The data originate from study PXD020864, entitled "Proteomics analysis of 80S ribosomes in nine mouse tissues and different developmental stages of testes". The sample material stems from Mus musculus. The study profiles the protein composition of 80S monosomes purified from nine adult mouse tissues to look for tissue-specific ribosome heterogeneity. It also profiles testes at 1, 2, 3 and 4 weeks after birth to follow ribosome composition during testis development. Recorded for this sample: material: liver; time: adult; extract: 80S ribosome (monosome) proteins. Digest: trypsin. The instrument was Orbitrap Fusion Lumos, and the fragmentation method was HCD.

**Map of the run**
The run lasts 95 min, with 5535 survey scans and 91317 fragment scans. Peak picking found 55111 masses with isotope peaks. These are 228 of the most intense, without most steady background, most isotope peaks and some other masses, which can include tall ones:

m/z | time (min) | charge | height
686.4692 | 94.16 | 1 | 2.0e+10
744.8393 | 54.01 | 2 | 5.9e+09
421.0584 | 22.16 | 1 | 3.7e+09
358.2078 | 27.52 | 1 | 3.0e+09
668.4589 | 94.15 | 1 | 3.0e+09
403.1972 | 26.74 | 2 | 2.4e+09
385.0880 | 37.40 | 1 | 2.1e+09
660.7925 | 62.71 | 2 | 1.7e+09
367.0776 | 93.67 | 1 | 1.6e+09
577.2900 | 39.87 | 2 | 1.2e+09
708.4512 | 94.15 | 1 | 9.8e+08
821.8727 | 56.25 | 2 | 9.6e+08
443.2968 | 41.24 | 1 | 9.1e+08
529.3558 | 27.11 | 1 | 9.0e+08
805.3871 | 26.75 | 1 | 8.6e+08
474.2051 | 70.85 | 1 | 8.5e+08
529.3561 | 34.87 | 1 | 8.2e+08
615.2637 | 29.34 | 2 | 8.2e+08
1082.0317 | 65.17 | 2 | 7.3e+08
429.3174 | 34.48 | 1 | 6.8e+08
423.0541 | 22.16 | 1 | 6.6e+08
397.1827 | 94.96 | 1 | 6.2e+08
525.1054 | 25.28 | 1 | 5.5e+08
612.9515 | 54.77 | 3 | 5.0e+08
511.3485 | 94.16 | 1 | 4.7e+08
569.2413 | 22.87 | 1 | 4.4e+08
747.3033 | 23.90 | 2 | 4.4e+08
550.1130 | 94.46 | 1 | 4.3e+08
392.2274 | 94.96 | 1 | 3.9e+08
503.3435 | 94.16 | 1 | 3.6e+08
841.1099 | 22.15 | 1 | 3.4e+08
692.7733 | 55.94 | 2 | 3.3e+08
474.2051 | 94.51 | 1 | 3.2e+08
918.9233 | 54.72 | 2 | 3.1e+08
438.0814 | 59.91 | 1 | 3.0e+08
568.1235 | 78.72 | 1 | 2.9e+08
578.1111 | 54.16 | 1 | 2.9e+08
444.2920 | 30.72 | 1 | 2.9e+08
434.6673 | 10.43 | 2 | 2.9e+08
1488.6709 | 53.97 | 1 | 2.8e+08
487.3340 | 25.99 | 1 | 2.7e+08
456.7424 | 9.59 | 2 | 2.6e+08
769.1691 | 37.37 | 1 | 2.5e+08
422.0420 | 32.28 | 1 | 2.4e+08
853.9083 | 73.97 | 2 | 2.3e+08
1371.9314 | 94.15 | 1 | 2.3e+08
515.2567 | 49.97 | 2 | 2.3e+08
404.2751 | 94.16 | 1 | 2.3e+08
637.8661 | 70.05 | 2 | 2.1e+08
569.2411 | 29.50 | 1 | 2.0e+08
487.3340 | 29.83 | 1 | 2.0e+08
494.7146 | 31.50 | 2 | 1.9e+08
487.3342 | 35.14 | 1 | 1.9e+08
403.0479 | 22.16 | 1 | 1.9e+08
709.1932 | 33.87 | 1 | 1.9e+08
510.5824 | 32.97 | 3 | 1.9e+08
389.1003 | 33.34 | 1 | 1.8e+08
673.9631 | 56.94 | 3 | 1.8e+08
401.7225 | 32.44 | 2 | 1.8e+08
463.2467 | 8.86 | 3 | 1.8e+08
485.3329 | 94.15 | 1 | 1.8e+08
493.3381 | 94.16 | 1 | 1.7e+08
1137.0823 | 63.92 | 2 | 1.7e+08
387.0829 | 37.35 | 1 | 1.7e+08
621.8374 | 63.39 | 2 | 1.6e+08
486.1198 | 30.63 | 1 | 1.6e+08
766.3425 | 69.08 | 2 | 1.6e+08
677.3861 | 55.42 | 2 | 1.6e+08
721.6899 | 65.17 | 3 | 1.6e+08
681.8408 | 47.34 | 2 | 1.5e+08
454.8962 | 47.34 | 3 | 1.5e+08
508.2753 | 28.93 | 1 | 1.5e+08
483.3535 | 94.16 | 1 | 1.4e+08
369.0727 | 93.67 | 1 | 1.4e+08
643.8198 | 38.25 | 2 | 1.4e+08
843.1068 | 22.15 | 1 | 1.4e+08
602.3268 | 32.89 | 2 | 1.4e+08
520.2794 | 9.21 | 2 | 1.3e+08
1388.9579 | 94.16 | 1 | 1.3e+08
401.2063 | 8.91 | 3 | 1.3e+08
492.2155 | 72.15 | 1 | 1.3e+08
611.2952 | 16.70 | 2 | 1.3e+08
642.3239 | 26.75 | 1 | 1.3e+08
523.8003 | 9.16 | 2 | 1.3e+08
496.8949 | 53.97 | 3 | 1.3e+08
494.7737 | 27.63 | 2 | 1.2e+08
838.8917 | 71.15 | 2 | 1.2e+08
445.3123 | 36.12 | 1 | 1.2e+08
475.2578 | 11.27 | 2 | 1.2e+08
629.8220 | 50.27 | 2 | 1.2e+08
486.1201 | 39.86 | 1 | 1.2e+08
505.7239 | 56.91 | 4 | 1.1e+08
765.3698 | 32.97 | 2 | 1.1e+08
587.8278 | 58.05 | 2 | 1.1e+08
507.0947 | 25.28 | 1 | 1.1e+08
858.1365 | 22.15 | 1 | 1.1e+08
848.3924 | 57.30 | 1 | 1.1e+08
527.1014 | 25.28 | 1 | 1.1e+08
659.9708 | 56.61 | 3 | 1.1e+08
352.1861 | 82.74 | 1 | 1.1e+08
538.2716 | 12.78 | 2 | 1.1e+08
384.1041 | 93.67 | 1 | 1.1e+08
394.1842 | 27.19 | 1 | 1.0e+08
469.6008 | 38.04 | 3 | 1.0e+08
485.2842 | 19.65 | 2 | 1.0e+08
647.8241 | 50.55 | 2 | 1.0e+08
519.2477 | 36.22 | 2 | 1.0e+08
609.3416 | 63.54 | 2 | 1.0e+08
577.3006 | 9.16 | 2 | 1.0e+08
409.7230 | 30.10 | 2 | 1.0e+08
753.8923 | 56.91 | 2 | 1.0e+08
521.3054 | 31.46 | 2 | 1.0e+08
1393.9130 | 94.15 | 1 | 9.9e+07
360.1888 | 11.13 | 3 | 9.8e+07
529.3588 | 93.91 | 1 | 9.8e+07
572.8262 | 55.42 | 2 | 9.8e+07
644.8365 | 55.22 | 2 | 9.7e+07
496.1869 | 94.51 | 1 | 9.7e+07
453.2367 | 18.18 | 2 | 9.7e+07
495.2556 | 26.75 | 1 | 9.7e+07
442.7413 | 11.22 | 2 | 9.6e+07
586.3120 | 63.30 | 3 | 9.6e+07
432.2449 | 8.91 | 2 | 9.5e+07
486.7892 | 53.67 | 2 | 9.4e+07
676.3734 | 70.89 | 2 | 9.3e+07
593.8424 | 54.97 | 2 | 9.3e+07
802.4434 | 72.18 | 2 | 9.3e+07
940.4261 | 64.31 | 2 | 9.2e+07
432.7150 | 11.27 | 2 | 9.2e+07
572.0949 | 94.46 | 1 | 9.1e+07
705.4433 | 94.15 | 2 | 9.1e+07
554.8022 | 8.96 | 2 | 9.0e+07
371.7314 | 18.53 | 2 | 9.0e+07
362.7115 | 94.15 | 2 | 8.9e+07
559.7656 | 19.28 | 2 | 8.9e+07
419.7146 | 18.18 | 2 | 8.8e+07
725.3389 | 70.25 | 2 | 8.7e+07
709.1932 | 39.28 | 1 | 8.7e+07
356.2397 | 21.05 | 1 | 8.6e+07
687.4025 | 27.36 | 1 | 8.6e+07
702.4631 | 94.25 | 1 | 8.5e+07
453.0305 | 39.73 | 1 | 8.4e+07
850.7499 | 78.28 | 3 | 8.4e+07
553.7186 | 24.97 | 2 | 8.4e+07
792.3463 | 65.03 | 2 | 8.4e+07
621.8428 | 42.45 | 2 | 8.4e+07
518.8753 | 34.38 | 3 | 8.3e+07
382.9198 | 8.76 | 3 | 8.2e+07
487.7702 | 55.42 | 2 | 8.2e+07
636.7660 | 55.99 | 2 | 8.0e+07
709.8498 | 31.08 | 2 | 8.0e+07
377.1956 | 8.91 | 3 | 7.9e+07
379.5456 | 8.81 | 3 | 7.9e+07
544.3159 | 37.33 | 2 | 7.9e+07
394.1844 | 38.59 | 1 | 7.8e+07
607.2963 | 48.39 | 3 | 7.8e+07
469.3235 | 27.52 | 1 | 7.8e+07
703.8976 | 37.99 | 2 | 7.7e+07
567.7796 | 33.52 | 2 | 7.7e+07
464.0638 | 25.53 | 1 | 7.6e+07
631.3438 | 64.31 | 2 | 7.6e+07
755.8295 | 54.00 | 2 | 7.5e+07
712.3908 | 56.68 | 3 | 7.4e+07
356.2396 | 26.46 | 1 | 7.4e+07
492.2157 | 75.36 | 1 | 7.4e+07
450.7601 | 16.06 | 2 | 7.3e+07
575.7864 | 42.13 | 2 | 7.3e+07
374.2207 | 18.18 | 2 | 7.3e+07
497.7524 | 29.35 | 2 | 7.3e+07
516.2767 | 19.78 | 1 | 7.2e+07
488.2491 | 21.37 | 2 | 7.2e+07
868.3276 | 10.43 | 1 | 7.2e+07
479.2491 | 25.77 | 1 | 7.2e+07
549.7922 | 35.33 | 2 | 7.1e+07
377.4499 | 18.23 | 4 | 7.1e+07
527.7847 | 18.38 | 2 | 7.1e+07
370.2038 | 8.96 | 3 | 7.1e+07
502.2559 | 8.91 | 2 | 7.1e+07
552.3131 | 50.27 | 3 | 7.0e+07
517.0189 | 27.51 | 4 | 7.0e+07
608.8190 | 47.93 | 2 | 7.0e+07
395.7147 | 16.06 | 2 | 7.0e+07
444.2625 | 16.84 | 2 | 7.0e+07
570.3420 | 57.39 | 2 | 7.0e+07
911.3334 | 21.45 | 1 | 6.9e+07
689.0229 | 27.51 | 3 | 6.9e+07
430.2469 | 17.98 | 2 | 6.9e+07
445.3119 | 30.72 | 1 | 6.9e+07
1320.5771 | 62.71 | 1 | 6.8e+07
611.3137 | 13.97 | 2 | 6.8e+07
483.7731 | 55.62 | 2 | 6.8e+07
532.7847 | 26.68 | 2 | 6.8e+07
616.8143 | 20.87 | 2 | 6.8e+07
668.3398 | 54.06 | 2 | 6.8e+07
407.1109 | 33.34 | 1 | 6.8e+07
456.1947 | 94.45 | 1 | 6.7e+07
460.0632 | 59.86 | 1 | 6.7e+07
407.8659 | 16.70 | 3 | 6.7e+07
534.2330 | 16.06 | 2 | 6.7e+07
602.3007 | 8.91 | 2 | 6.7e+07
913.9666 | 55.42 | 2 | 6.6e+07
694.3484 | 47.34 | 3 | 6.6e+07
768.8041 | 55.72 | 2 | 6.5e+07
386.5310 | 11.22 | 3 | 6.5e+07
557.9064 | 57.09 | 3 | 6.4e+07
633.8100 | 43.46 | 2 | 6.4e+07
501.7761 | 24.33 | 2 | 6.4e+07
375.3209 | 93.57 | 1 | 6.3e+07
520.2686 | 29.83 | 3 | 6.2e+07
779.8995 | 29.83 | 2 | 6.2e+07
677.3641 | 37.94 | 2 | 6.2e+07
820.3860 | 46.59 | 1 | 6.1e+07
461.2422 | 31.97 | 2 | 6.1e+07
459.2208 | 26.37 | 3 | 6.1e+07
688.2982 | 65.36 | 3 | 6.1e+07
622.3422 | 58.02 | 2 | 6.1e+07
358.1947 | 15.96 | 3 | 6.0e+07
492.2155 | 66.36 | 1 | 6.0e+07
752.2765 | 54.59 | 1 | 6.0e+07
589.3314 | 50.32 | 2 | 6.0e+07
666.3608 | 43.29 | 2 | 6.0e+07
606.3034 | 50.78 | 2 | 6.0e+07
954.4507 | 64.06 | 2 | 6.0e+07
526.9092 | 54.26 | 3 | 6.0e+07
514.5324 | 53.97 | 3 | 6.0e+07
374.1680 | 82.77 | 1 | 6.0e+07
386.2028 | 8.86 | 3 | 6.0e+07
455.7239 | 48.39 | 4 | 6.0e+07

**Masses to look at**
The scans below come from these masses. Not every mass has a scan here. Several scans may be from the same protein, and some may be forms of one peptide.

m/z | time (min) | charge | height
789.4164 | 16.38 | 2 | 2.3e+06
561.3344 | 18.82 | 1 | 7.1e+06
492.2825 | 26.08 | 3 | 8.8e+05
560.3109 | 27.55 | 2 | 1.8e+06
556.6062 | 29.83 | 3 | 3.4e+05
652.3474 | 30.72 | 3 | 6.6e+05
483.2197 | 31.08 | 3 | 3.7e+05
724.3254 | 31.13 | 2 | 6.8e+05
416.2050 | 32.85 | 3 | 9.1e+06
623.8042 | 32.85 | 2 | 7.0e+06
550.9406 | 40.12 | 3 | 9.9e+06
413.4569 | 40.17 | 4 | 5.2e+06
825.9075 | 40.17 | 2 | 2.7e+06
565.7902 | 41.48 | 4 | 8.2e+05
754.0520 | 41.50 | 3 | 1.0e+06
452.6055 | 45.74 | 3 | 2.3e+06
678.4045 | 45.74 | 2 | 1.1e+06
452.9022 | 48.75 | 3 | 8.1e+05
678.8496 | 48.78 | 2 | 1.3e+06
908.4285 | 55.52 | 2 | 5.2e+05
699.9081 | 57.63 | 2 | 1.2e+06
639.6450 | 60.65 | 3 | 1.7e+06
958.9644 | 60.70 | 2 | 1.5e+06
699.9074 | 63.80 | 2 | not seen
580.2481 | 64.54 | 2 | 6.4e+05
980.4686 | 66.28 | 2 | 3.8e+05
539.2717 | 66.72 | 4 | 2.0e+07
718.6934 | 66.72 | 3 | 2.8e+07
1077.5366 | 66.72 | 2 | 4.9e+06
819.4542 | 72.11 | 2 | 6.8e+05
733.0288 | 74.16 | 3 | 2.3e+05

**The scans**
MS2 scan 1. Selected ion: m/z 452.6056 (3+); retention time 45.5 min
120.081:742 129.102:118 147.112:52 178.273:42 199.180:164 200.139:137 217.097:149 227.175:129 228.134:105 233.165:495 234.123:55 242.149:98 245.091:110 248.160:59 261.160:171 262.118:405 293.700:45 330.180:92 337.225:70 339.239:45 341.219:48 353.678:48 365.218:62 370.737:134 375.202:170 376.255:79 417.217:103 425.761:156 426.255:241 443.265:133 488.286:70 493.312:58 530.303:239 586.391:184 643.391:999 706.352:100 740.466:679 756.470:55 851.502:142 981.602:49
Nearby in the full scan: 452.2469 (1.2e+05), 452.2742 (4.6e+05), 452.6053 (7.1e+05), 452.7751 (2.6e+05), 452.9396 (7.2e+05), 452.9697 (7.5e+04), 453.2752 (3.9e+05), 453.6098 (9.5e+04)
Interpretation: FNIIQPGPIKTK (prob. 0.99)
Marked peaks:
120.081 742 imm F
129.102 118 y1-H2O
147.112 52 y1
178.273 42 ?
199.180 164 internal II-CO
200.139 137 internal NI-CO
217.097 149 ?
227.175 129 internal II
228.134 105 internal NI
233.165 495 ?
234.123 55 a2
242.149 98 internal IQ
245.091 110 b2-NH3
248.160 59 y2
261.160 171 ?
262.118 405 b2
293.700 45 y5^2
330.180 92 ?
337.225 70 ?
339.239 45 internal PIK
341.219 48 internal NII
353.678 48 ?
365.218 62 internal PGPI
370.737 134 y7^2
375.202 170 b3
376.255 79 y3
417.217 103 ?
425.761 156 y8-H2O^2
426.255 241 y8-NH3^2
443.265 133 ?
488.286 70 b4
493.312 58 internal PGPIK
530.303 239 ?
586.391 184 y5
643.391 999 ?
706.352 100 ?
740.466 679 y7
756.470 55 ?
851.502 142 y8-NH3
981.602 49 y9

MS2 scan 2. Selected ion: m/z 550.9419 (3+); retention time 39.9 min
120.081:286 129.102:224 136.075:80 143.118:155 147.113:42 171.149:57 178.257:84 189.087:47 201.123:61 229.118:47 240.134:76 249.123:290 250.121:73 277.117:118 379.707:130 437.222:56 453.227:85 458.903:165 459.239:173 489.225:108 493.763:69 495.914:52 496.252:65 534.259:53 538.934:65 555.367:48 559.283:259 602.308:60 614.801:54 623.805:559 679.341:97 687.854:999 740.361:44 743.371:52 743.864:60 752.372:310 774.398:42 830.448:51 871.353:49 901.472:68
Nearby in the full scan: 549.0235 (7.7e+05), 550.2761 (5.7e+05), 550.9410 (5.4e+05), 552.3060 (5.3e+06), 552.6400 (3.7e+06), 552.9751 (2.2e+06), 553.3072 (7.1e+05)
Interpretation: FEKEMIDRIPC[Carbamidomethyl]GR (prob. 0.99)
Marked peaks:
120.081 286 imm F
129.102 224 ?
136.075 80 ?
143.118 155 ?
147.113 42 ?
171.149 57 ?
178.257 84 ?
189.087 47 ?
201.123 61 internal ID-CO
229.118 47 internal ID
240.134 76 ?
249.123 290 a2
250.121 73 ?
277.117 118 b2
379.707 130 y6^2
437.222 56 y7^2
453.227 85 ?
458.903 165 y11^3
459.239 173 y11^3+i
489.225 108 y4
493.763 69 y8^2
495.914 52 ?
496.252 65 ?
534.259 53 b4
538.934 65 ?
555.367 48 ?
559.283 259 y9^2
602.308 60 y5
614.801 54 y10-H2O^2
623.805 559 y10^2
679.341 97 y11-NH3^2
687.854 999 y11^2
740.361 44 ?
743.371 52 y12-H2O^2
743.864 60 y12-NH3^2
752.372 310 y12^2
774.398 42 ?
830.448 51 ?
871.353 49 ?
901.472 68 ?

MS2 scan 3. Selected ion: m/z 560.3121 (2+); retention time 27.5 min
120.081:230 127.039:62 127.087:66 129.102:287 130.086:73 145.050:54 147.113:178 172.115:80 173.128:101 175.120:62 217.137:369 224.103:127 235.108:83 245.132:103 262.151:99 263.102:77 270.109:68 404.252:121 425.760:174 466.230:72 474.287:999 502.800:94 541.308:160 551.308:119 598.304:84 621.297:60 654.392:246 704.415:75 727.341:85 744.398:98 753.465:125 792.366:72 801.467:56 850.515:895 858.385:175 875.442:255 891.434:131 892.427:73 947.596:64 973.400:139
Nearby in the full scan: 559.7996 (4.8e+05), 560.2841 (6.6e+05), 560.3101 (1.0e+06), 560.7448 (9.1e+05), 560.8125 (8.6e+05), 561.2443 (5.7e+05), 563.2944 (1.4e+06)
Interpretation: N[Deamidated]GPPVIHSGIK (prob. 0.99)
Marked peaks:
120.081 230 ?
127.039 62 ?
127.087 66 ?
129.102 287 y1-H2O
130.086 73 y1-NH3
145.050 54 ?
147.113 178 y1
172.115 80 ?
173.128 101 ?
175.120 62 ?
217.137 369 ?
224.103 127 ?
235.108 83 ?
245.132 103 ?
262.151 99 y5-H2O^2
263.102 77 ?
270.109 68 b3
404.252 121 y4
425.760 174 y8^2
466.230 72 b5
474.287 999 y9^2
502.800 94 y10^2
541.308 160 y5
551.308 119 precursor-H2O^2
598.304 84 ?
621.297 60 ?
654.392 246 y6
704.415 75 ?
727.341 85 ?
744.398 98 ?
753.465 125 y7
792.366 72 ?
801.467 56 ?
850.515 895 y8
858.385 175 ?
875.442 255 ?
891.434 131 ?
892.427 73 ?
947.596 64 ?
973.400 139 ?

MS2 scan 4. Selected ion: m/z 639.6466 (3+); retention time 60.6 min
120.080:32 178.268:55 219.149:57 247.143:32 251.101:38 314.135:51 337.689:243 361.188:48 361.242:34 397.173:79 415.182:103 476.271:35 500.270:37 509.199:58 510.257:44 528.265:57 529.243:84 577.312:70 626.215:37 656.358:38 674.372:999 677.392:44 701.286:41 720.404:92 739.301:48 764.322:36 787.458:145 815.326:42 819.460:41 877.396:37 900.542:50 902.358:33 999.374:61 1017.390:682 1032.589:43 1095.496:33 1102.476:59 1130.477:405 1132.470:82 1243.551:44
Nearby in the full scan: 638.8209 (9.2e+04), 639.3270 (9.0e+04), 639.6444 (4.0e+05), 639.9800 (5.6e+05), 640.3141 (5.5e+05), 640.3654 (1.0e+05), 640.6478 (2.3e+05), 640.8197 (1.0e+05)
Interpretation: DYLHGDNSDIIPTDTIK (prob. 0.99)
Marked peaks:
120.080 32 ?
178.268 55 ?
219.149 57 ?
247.143 32 ?
251.101 38 a2
314.135 51 internal PTD
337.689 243 y6^2
361.188 48 ?
361.242 34 y3
397.173 79 ?
415.182 103 internal PTDT
476.271 35 y4
500.270 37 ?
509.199 58 b9^2
510.257 44 ?
528.265 57 internal PTDTI
529.243 84 b4
577.312 70 y5
626.215 37 ?
656.358 38 y6-H2O
674.372 999 y6
677.392 44 ?
701.286 41 b6
720.404 92 ?
739.301 48 ?
764.322 36 ?
787.458 145 y7
815.326 42 b7
819.460 41 ?
877.396 37 b16-NH3^2
900.542 50 y8
902.358 33 b8
999.374 61 b9-H2O
1017.390 682 b9
1032.589 43 ?
1095.496 33 ?
1102.476 59 a10
1130.477 405 b10
1132.470 82 ?
1243.551 44 b11

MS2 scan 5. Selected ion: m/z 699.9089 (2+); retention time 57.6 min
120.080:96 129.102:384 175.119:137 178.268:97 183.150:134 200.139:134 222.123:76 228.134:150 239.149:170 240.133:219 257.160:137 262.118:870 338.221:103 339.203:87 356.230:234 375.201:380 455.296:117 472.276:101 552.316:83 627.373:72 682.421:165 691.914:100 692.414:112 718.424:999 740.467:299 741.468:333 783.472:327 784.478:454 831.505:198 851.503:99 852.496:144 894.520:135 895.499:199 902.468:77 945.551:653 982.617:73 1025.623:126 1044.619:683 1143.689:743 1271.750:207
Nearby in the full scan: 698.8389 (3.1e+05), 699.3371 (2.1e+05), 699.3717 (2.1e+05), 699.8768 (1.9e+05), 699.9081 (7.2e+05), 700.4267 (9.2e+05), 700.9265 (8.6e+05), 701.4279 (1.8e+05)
Interpretation: FNIIQPGPIK[Carbamyl]TK (prob. 0.35)
Marked peaks:
120.080 96 imm F
129.102 384 y1-H2O
175.119 137 ?
178.268 97 ?
183.150 134 ?
200.139 134 ?
222.123 76 ?
228.134 150 ?
239.149 170 ?
240.133 219 ?
257.160 137 ?
262.118 870 b2
338.221 103 ?
339.203 87 ?
356.230 234 ?
375.201 380 b3
455.296 117 ?
472.276 101 ?
552.316 83 ?
627.373 72 ?
682.421 165 ?
691.914 100 ?
692.414 112 ?
718.424 999 ?
740.467 299 ?
741.468 333 ?
783.472 327 y7
784.478 454 ?
831.505 198 ?
851.503 99 ?
852.496 144 ?
894.520 135 y8-NH3
895.499 199 ?
902.468 77 ?
945.551 653 ?
982.617 73 ?
1025.623 126 ?
1044.619 683 ?
1143.689 743 ?
1271.750 207 ?

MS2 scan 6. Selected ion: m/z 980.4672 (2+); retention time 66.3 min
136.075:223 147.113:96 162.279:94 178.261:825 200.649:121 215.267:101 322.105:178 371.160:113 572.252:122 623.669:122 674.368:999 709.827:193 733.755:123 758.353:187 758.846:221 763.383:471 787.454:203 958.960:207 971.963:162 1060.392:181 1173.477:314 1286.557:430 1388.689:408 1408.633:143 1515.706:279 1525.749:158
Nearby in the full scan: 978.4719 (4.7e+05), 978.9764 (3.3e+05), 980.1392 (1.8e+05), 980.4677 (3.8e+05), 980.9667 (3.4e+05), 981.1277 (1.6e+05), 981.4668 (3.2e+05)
Interpretation: [Carbamyl]-DYLHGDNSDIIPTDTIK (prob. 0.35)
Marked peaks:
136.075 223 imm Y
147.113 96 y1
162.279 94 ?
178.261 825 ?
200.649 121 ?
215.267 101 ?
322.105 178 b2
371.160 113 ?
572.252 122 b4
623.669 122 ?
674.368 999 y6
709.827 193 ?
733.755 123 ?
758.353 187 ?
758.846 221 ?
763.383 471 y14^2
787.454 203 y7
958.960 207 ?
971.963 162 precursor-NH3^2
1060.392 181 b9
1173.477 314 b10
1286.557 430 b11
1388.689 408 y13
1408.633 143 ?
1515.706 279 ?
1525.749 158 y14

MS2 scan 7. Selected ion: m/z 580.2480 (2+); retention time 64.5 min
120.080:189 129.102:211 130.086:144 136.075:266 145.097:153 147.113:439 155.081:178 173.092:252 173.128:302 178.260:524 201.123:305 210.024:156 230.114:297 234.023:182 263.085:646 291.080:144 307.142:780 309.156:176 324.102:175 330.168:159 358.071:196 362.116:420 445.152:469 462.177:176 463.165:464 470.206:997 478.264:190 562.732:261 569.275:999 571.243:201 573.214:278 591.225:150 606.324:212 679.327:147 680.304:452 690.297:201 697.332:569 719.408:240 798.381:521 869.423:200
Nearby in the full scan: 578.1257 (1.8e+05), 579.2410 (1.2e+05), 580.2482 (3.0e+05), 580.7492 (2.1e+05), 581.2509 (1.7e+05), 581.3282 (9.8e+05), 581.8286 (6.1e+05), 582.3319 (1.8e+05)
Interpretation: C[Pyro-carbamidomethyl]FATQVYC[Carbamidomethyl]K (prob. 0.75)
Marked peaks:
120.080 189 imm F
129.102 211 y1-H2O
130.086 144 y1-NH3
136.075 266 imm Y
145.097 153 internal AT-CO
147.113 439 y1
155.081 178 internal AT-H2O
173.092 252 internal AT
173.128 302 ?
178.260 524 ?
201.123 305 ?
210.024 156 ?
230.114 297 internal TQ
234.023 182 ?
263.085 646 a2
291.080 144 b2
307.142 780 y2
309.156 176 ?
324.102 175 internal YC[Carbamidomethyl]
330.168 159 ?
358.071 196 ?
362.116 420 b3
445.152 469 b4-H2O
462.177 176 ?
463.165 464 b4
470.206 997 y3
478.264 190 ?
562.732 261 ?
569.275 999 y4
571.243 201 precursor-H2O^2
573.214 278 b5-H2O
591.225 150 b5
606.324 212 ?
679.327 147 ?
680.304 452 y5-NH3
690.297 201 b6
697.332 569 y5
719.408 240 ?
798.381 521 y6
869.423 200 y7

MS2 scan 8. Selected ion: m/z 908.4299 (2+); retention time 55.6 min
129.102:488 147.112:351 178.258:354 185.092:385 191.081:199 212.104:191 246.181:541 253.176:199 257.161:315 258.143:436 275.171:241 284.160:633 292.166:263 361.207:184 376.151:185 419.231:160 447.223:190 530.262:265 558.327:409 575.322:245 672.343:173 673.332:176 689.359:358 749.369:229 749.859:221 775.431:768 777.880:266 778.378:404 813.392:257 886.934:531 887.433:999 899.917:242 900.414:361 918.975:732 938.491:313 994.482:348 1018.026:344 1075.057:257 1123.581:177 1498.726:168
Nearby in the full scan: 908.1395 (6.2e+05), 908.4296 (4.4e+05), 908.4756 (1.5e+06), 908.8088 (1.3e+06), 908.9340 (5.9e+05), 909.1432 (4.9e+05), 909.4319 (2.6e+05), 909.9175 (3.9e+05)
Interpretation: [Carbamyl]-FAGPYDKGEYSPSVQK (prob. 0.40)
Marked peaks:
129.102 488 y1-H2O
147.112 351 y1
178.258 354 ?
185.092 385 ?
191.081 199 b1
212.104 191 ?
246.181 541 ?
253.176 199 ?
257.161 315 y2-H2O
258.143 436 y2-NH3
275.171 241 y2
284.160 633 internal PSV
292.166 263 ?
361.207 184 ?
376.151 185 internal PYD
419.231 160 ?
447.223 190 ?
530.262 265 ?
558.327 409 y5
575.322 245 ?
672.343 173 ?
673.332 176 ?
689.359 358 ?
749.369 229 y13^2
749.859 221 ?
775.431 768 ?
777.880 266 y14^2
778.378 404 y14^2+i
813.392 257 y15^2
886.934 531 ?
887.433 999 ?
899.917 242 precursor-NH3^2
900.414 361 precursor-NH3^2+i
918.975 732 ?
938.491 313 ?
994.482 348 y9
1018.026 344 ?
1075.057 257 ?
1123.581 177 ?
1498.726 168 ?

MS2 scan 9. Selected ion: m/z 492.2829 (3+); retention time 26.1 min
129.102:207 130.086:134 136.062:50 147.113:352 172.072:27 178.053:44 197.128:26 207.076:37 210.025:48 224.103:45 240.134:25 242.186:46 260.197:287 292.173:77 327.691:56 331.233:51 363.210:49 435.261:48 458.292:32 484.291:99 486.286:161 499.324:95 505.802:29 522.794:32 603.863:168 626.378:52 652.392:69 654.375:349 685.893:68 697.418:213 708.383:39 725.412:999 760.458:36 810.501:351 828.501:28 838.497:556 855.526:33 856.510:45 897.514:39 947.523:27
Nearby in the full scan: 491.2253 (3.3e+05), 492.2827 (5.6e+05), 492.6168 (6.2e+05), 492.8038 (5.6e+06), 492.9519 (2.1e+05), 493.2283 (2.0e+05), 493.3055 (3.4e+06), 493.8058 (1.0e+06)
Interpretation: NGPPVIHSGIKDLK (prob. 0.99)
Marked peaks:
129.102 207 y1-H2O
130.086 134 y1-NH3
136.062 50 ?
147.113 352 y1
172.072 27 b2
178.053 44 ?
197.128 26 ?
207.076 37 ?
210.025 48 ?
224.103 45 ?
240.134 25 ?
242.186 46 y2-H2O
260.197 287 y2
292.173 77 ?
327.691 56 ?
331.233 51 ?
363.210 49 ?
435.261 48 y12^3
458.292 32 ?
484.291 99 ?
486.286 161 precursor-H2O^3
499.324 95 ?
505.802 29 y9^2
522.794 32 ?
603.863 168 y11^2
626.378 52 ?
652.392 69 y12^2
654.375 349 ?
685.893 68 ?
697.418 213 ?
708.383 39 ?
725.412 999 ?
760.458 36 y7
810.501 351 ?
828.501 28 ?
838.497 556 ?
855.526 33 ?
856.510 45 ?
897.514 39 y8
947.523 27 ?

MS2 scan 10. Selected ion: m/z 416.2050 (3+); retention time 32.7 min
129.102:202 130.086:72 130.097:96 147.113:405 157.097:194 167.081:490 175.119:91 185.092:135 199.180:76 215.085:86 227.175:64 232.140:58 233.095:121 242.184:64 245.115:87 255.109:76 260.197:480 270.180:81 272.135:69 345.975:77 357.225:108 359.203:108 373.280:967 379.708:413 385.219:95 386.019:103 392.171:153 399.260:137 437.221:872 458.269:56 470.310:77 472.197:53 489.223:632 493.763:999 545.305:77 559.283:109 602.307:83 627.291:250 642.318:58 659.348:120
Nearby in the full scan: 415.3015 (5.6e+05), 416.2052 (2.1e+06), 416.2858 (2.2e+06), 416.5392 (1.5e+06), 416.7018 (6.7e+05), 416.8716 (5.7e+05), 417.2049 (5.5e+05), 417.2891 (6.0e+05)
Compared with scan 2, this peptide measures about 404.21 Da lighter. Recurring here: that scan's y4, y5, y6^2, y7^2, y8^2 and y9^2.
Interpretation: EMIDRIPC[Carbamidomethyl]GR (prob. 0.99)
Marked peaks:
129.102 202 ?
130.086 72 ?
130.097 96 ?
147.113 405 ?
157.097 194 ?
167.081 490 ?
175.119 91 y1
185.092 135 ?
199.180 76 ?
215.085 86 ?
227.175 64 ?
232.140 58 y2
233.095 121 a2
242.184 64 ?
245.115 87 y4^2
255.109 76 ?
260.197 480 ?
270.180 81 ?
272.135 69 internal DR
345.975 77 ?
357.225 108 ?
359.203 108 ?
373.280 967 ?
379.708 413 y6^2
385.219 95 internal IDR
386.019 103 ?
392.171 153 y3
399.260 137 ?
437.221 872 y7^2
458.269 56 ?
470.310 77 ?
472.197 53 y4-NH3
489.223 632 y4
493.763 999 y8^2
545.305 77 ?
559.283 109 y9^2
602.307 83 y5
627.291 250 b5-H2O
642.318 58 ?
659.348 120 ?

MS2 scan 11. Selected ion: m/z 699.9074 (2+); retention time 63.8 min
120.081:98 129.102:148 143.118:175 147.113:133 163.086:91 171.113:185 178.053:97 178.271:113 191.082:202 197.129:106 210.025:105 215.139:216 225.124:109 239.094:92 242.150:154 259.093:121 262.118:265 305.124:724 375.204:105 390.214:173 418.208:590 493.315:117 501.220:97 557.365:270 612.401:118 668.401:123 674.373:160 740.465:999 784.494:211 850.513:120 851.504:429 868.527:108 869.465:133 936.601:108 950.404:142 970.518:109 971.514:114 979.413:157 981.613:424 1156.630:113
Compared with scan 1, this peptide measures about 43.01 Da heavier. The peaks in common include scan 1's y1, y7 and y9. Shifted by that mass: that scan's b2 to 305.124, b3 to 418.208.
Interpretation: [Carbamyl]-FNIIQPGPIKTK (prob. 0.85)
Marked peaks:
120.081 98 imm F
129.102 148 y1-H2O
143.118 175 ?
147.113 133 y1
163.086 91 a1
171.113 185 ?
178.053 97 ?
178.271 113 ?
191.082 202 b1
197.129 106 ?
210.025 105 ?
215.139 216 ?
225.124 109 ?
239.094 92 ?
242.150 154 internal IQ
259.093 121 ?
262.118 265 ?
305.124 724 b2
375.204 105 ?
390.214 173 a3
418.208 590 b3
493.315 117 internal PGPIK
501.220 97 ?
557.365 270 ?
612.401 118 ?
668.401 123 ?
674.373 160 ?
740.465 999 y7
784.494 211 ?
850.513 120 y8-H2O
851.504 429 y8-NH3
868.527 108 y8
869.465 133 ?
936.601 108 ?
950.404 142 ?
970.518 109 ?
971.514 114 ?
979.413 157 ?
981.613 424 y9
1156.630 113 ?

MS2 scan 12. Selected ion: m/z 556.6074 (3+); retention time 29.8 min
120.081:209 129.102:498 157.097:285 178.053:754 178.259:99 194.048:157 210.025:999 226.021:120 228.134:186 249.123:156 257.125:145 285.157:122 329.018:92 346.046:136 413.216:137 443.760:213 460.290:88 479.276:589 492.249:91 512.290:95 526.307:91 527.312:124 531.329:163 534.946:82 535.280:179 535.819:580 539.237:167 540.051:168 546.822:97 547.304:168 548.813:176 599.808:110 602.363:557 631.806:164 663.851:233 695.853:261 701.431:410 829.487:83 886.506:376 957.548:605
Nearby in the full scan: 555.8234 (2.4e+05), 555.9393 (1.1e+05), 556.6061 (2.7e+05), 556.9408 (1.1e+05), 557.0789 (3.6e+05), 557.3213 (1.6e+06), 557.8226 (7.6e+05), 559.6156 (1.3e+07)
Interpretation: FEKEM[Oxidation]IDRIPC[Carbamidomethyl]GR as its M+1 isotope (prob. 0.60)
Marked peaks:
120.081 209 imm F
129.102 498 ?
157.097 285 ?
178.053 754 ?
178.259 99 ?
194.048 157 ?
210.025 999 ?
226.021 120 ?
228.134 186 ?
249.123 156 a2
257.125 145 ?
285.157 122 ?
329.018 92 ?
346.046 136 ?
413.216 137 ?
443.760 213 ?
460.290 88 ?
479.276 589 ?
492.249 91 ?
512.290 95 ?
526.307 91 ?
527.312 124 ?
531.329 163 ?
534.946 82 ?
535.280 179 ?
535.819 580 ?
539.237 167 ?
540.051 168 ?
546.822 97 ?
547.304 168 ?
548.813 176 ?
599.808 110 ?
602.363 557 ?
631.806 164 y10^2
663.851 233 y11-CH4SO^2
695.853 261 y11^2
701.431 410 ?
829.487 83 ?
886.506 376 ?
957.548 605 ?

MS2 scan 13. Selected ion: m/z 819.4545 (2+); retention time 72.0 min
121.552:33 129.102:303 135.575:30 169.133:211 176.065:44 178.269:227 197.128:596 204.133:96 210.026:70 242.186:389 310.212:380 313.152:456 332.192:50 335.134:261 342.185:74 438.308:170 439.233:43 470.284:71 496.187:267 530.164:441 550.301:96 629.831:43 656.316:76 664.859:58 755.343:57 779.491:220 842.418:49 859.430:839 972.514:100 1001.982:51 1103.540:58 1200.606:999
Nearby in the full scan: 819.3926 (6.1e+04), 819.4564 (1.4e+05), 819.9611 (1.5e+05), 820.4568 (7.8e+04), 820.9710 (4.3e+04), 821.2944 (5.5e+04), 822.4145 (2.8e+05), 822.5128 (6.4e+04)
Interpretation: PVLKPMLPPDAFQGK (prob. 0.99)
Marked peaks:
121.552 33 ?
129.102 303 y1-H2O
135.575 30 ?
169.133 211 a2
176.065 44 ?
178.269 227 ?
197.128 596 b2
204.133 96 y2
210.026 70 ?
242.186 389 internal LK
310.212 380 b3
313.152 456 ?
332.192 50 y3
335.134 261 ?
342.185 74 internal PML
438.308 170 b4
439.233 43 ?
470.284 71 ?
496.187 267 ?
530.164 441 ?
550.301 96 y5
629.831 43 ?
656.316 76 ?
664.859 58 y12^2
755.343 57 ?
779.491 220 b7
842.418 49 ?
859.430 839 y8
972.514 100 y9
1001.982 51 ?
1103.540 58 ?
1200.606 999 y11

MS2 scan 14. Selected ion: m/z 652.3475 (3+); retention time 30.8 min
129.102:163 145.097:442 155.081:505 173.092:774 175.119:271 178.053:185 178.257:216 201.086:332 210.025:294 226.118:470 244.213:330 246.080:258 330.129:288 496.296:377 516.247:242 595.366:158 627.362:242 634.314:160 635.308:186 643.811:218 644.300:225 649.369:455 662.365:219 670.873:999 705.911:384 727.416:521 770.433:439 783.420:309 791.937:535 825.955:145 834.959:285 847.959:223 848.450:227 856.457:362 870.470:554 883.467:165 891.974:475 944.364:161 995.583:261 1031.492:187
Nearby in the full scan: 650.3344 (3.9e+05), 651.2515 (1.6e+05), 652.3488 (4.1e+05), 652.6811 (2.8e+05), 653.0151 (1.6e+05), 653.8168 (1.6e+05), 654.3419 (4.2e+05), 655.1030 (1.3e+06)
Interpretation: ATAEEISSK[Carbamyl]TGNKVHAIR (prob. 0.75); alternatively ATAEEISSKTGNK[Carbamyl]VHAIR (prob. 0.05)
Too few site-determining ions to place the modification firmly.
Marked peaks (best match):
129.102 163 ?
145.097 442 a2
155.081 505 b2-H2O
173.092 774 b2
175.119 271 y1
178.053 185 ?
178.257 216 ?
201.086 332 internal AE
210.025 294 ?
226.118 470 b3-H2O
244.213 330 ?
246.080 258 ?
330.129 288 internal AEE
496.296 377 y4
516.247 242 ?
595.366 158 y5
627.362 242 y11^2
634.314 160 ?
635.308 186 ?
643.811 218 ?
644.300 225 ?
649.369 455 ?
662.365 219 y12-NH3^2
670.873 999 y12^2
705.911 384 ?
727.416 521 y13^2
770.433 439 ?
783.420 309 y14-NH3^2
791.937 535 y14^2
825.955 145 ?
834.959 285 ?
847.959 223 ?
848.450 227 ?
856.457 362 y15^2
870.470 554 ?
883.467 165 y16-NH3^2
891.974 475 y16^2
944.364 161 ?
995.583 261 y9
1031.492 187 ?

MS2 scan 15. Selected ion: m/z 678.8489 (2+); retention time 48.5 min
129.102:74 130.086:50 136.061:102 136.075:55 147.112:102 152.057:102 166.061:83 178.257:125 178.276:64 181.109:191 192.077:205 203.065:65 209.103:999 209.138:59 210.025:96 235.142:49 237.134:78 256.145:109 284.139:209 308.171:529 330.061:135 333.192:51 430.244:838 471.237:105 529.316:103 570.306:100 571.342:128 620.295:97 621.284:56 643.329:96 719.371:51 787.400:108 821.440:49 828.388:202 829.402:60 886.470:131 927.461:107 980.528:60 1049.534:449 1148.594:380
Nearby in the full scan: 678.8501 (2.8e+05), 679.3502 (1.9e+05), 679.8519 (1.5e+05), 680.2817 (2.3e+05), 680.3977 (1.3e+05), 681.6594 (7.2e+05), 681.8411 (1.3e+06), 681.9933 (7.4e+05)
Interpretation: AHVYVEEVPWK (prob. 0.99)
Marked peaks:
129.102 74 y1-H2O
130.086 50 y1-NH3
136.061 102 ?
136.075 55 imm Y
147.112 102 y1
152.057 102 ?
166.061 83 ?
178.257 125 ?
178.276 64 ?
181.109 191 a2
192.077 205 ?
203.065 65 ?
209.103 999 b2
209.138 59 internal HV-CO
210.025 96 ?
235.142 49 ?
237.134 78 internal HV
256.145 109 internal PW-CO
284.139 209 internal PW
308.171 529 b3
330.061 135 ?
333.192 51 y2
430.244 838 y3
471.237 105 b4
529.316 103 y4
570.306 100 b5
571.342 128 ?
620.295 97 ?
621.284 56 ?
643.329 96 y10^2
719.371 51 ?
787.400 108 y6
821.440 49 ?
828.388 202 b7
829.402 60 ?
886.470 131 y7
927.461 107 b8
980.528 60 ?
1049.534 449 y8
1148.594 380 y9

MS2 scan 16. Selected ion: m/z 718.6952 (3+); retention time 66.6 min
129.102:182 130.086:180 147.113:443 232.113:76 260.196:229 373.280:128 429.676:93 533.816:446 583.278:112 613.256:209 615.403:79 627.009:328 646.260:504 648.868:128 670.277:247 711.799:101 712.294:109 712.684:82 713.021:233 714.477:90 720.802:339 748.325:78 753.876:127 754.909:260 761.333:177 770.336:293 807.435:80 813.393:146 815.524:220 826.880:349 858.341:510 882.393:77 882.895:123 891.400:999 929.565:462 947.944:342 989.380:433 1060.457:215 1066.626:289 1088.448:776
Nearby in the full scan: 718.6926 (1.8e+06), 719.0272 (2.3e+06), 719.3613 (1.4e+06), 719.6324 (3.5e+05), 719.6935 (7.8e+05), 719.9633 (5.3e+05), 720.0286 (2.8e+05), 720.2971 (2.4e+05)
Interpretation: C[Carbamidomethyl]DVRDPDMVHNTVLELIK (prob. 0.99)
Marked peaks:
129.102 182 y1-H2O
130.086 180 y1-NH3
147.113 443 y1
232.113 76 ?
260.196 229 y2
373.280 128 y3
429.676 93 b7^2
533.816 446 y9^2
583.278 112 ?
613.256 209 b10^2
615.403 79 y5
627.009 328 y16^3
646.260 504 b5
648.868 128 y11^2
670.277 247 b11^2
711.799 101 b12-H2O^2
712.294 109 b12-NH3^2
712.684 82 precursor-H2O^3
713.021 233 precursor-NH3^3
714.477 90 y6
720.802 339 b12^2
748.325 78 ?
753.876 127 ?
754.909 260 y13^2
761.333 177 b13-H2O^2
770.336 293 b13^2
807.435 80 ?
813.393 146 ?
815.524 220 y7
826.880 349 b14^2
858.341 510 b7
882.393 77 b15-H2O^2
882.895 123 b15-NH3^2
891.400 999 b15^2
929.565 462 y8
947.944 342 b16^2
989.380 433 b8
1060.457 215 a9
1066.626 289 y9
1088.448 776 b9

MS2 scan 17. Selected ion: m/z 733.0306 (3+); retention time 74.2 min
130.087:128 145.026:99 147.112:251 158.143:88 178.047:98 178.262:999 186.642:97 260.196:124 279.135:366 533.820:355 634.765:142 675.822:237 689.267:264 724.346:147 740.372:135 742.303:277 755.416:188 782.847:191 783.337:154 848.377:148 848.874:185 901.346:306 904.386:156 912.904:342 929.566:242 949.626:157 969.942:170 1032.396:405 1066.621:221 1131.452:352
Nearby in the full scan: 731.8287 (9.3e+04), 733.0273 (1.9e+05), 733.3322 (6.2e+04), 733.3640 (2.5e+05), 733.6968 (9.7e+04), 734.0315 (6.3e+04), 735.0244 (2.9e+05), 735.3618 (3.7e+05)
Compared with scan 16, this peptide measures about 43.01 Da heavier. Recurring here: scan 16's y1, y2, y8, y9 and y9^2. Shifted by that mass, divided by the ion's charge: scan 16's b5 to 689.267, b7 to 901.346, b8 to 1032.396, b9 to 1131.452, b10^2 to 634.765.
Interpretation: [Carbamyl]-C[Carbamidomethyl]DVRDPDMVHNTVLELIK (prob. 0.75)
Marked peaks:
130.087 128 y1-NH3
145.026 99 ?
147.112 251 y1
158.143 88 ?
178.047 98 ?
178.262 999 ?
186.642 97 ?
260.196 124 y2
279.135 366 ?
533.820 355 y9^2
634.765 142 b10^2
675.822 237 ?
689.267 264 b5
724.346 147 ?
740.372 135 ?
742.303 277 b12^2
755.416 188 ?
782.847 191 b13-H2O^2
783.337 154 b13-NH3^2
848.377 148 b14^2
848.874 185 b14^2+i
901.346 306 b7
904.386 156 b15-NH3^2
912.904 342 b15^2
929.566 242 y8
949.626 157 ?
969.942 170 ?
1032.396 405 b8
1066.621 221 y9
1131.452 352 b9

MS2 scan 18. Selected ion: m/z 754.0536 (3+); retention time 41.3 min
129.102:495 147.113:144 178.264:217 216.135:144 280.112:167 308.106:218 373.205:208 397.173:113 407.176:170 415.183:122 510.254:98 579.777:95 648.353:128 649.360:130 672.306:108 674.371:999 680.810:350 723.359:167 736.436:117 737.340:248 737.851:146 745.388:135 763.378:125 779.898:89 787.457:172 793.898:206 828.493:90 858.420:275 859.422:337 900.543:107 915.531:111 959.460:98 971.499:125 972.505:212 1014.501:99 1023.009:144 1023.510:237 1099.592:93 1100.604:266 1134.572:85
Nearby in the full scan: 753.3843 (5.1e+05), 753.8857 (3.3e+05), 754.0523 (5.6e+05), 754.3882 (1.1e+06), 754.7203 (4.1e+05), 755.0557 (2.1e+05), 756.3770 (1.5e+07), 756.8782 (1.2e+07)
Relative to scan 4, the neutral mass is about 343.22 Da heavier. Shared peaks include that scan's y6, y7 and y8. Shifted by that mass, divided by the ion's charge: that scan's b9^2 to 680.810 (b12^2 here).
Interpretation: SKKDYLHGDNSDIIPTDTIK (prob. 0.90)
Marked peaks:
129.102 495 y1-H2O
147.113 144 y1
178.264 217 ?
216.135 144 b2
280.112 167 ?
308.106 218 ?
373.205 208 ?
397.173 113 ?
407.176 170 ?
415.183 122 internal PTDT
510.254 98 ?
579.777 95 b10^2
648.353 128 ?
649.360 130 ?
672.306 108 b12-NH3^2
674.371 999 y6
680.810 350 b12^2
723.359 167 ?
736.436 117 ?
737.340 248 ?
737.851 146 ?
745.388 135 ?
763.378 125 y14^2
779.898 89 ?
787.457 172 y7
793.898 206 b14^2
828.493 90 ?
858.420 275 ?
859.422 337 ?
900.543 107 y8
915.531 111 ?
959.460 98 ?
971.499 125 ?
972.505 212 ?
1014.501 99 y18-NH3^2
1023.009 144 y18^2
1023.510 237 y18^2+i
1099.592 93 ?
1100.604 266 ?
1134.572 85 ?

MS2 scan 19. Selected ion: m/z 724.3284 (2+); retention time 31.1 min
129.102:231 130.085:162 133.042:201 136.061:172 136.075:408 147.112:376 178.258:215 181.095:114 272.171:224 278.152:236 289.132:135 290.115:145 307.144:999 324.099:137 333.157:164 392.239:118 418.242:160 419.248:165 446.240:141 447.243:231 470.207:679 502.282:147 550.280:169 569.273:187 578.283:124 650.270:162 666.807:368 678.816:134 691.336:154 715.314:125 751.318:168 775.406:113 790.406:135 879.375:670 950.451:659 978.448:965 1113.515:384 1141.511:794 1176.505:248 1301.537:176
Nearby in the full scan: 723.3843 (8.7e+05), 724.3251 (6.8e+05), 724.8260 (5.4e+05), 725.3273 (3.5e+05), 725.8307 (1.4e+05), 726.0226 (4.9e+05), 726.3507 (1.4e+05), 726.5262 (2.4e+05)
Interpretation: DRC[Carbamidomethyl]FATQVYC[Carbamidomethyl]K (prob. 0.99)
Marked peaks:
129.102 231 y1-H2O
130.085 162 y1-NH3
133.042 201 imm C(cam)
136.061 172 ?
136.075 408 imm Y
147.112 376 y1
178.258 215 ?
181.095 114 ?
272.171 224 ?
278.152 236 ?
289.132 135 y2-H2O
290.115 145 y2-NH3
307.144 999 y2
324.099 137 internal YC[Carbamidomethyl]
333.157 164 ?
392.239 118 ?
418.242 160 ?
419.248 165 ?
446.240 141 ?
447.243 231 ?
470.207 679 y3
502.282 147 ?
550.280 169 ?
569.273 187 y4
578.283 124 ?
650.270 162 b5
666.807 368 y10^2
678.816 134 ?
691.336 154 ?
715.314 125 precursor-H2O^2
751.318 168 b6
775.406 113 ?
790.406 135 ?
879.375 670 b7
950.451 659 a8
978.448 965 b8
1113.515 384 a9
1141.511 794 b9
1176.505 248 y9
1301.537 176 b10

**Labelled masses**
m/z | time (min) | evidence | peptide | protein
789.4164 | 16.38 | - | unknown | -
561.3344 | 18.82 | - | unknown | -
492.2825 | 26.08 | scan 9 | NGPPVIHSGIKDLK | Uox
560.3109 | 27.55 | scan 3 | N[Deamidated]GPPVIHSGIK | Uox
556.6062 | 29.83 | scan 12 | FEKEM[Oxidation]IDRIPC[Carbamidomethyl]GR as its M+1 isotope (uncertain) | Decr1, if the peptide is right
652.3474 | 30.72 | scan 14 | ATAEEISSK[Carbamyl]TGNKVHAIR (site uncertain) | Decr1
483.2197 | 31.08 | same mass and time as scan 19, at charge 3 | DRC[Carbamidomethyl]FATQVYC[Carbamidomethyl]K | Uox
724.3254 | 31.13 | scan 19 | DRC[Carbamidomethyl]FATQVYC[Carbamidomethyl]K | Uox
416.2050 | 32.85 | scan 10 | EMIDRIPC[Carbamidomethyl]GR | Decr1
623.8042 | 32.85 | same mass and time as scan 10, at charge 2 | EMIDRIPC[Carbamidomethyl]GR | Decr1
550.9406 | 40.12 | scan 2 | FEKEMIDRIPC[Carbamidomethyl]GR | Decr1
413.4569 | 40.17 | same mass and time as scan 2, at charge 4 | FEKEMIDRIPC[Carbamidomethyl]GR | Decr1
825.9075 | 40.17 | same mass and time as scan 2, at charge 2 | FEKEMIDRIPC[Carbamidomethyl]GR | Decr1
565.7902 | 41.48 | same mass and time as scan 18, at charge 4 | SKKDYLHGDNSDIIPTDTIK | Uox
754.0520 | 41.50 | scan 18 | SKKDYLHGDNSDIIPTDTIK | Uox
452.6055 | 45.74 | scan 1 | FNIIQPGPIKTK | Decr1
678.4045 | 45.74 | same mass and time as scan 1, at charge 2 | FNIIQPGPIKTK | Decr1
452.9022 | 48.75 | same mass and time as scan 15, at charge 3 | AHVYVEEVPWK | Uox
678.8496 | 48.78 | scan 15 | AHVYVEEVPWK | Uox
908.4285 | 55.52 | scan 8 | [Carbamyl]-FAGPYDKGEYSPSVQK (only a guess) | Uox, if the peptide is right
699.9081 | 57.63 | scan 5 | FNIIQPGPIK[Carbamyl]TK (only a guess) | Decr1, if the peptide is right
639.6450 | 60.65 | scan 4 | DYLHGDNSDIIPTDTIK | Uox
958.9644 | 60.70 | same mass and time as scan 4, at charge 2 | DYLHGDNSDIIPTDTIK | Uox
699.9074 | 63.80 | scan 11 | [Carbamyl]-FNIIQPGPIKTK | Decr1
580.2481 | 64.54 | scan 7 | C[Pyro-carbamidomethyl]FATQVYC[Carbamidomethyl]K (uncertain) | Uox, if the peptide is right
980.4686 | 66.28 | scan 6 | [Carbamyl]-DYLHGDNSDIIPTDTIK (only a guess) | Uox, if the peptide is right
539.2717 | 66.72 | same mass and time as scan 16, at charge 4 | C[Carbamidomethyl]DVRDPDMVHNTVLELIK | Decr1
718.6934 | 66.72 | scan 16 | C[Carbamidomethyl]DVRDPDMVHNTVLELIK | Decr1
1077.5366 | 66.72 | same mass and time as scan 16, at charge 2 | C[Carbamidomethyl]DVRDPDMVHNTVLELIK | Decr1
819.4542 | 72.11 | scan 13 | PVLKPMLPPDAFQGK | Decr1
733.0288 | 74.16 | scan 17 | [Carbamyl]-C[Carbamidomethyl]DVRDPDMVHNTVLELIK (uncertain) | Decr1, if the peptide is right

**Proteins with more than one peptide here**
- Scans 1, 2, 10, 11, 13, 14 and 16: 6 peptides of 2,4-dienoyl-CoA reductase [(3E)-enoyl-CoA-producing], mitochondrial (Decr1, Q9CQ62). These scans cover residues 46-60, 98-133, 235-246 and 258-270 of its 335 residues. Scans 5, 12 and 17 may belong here too.
- Scans 3, 4, 9, 15, 18 and 19: 6 peptides of Uricase (Uox, P25688). These scans cover residues 53-72, 108-118, 148-161 and 186-196 of its 303 residues. Scans 6, 7 and 8 may belong here too.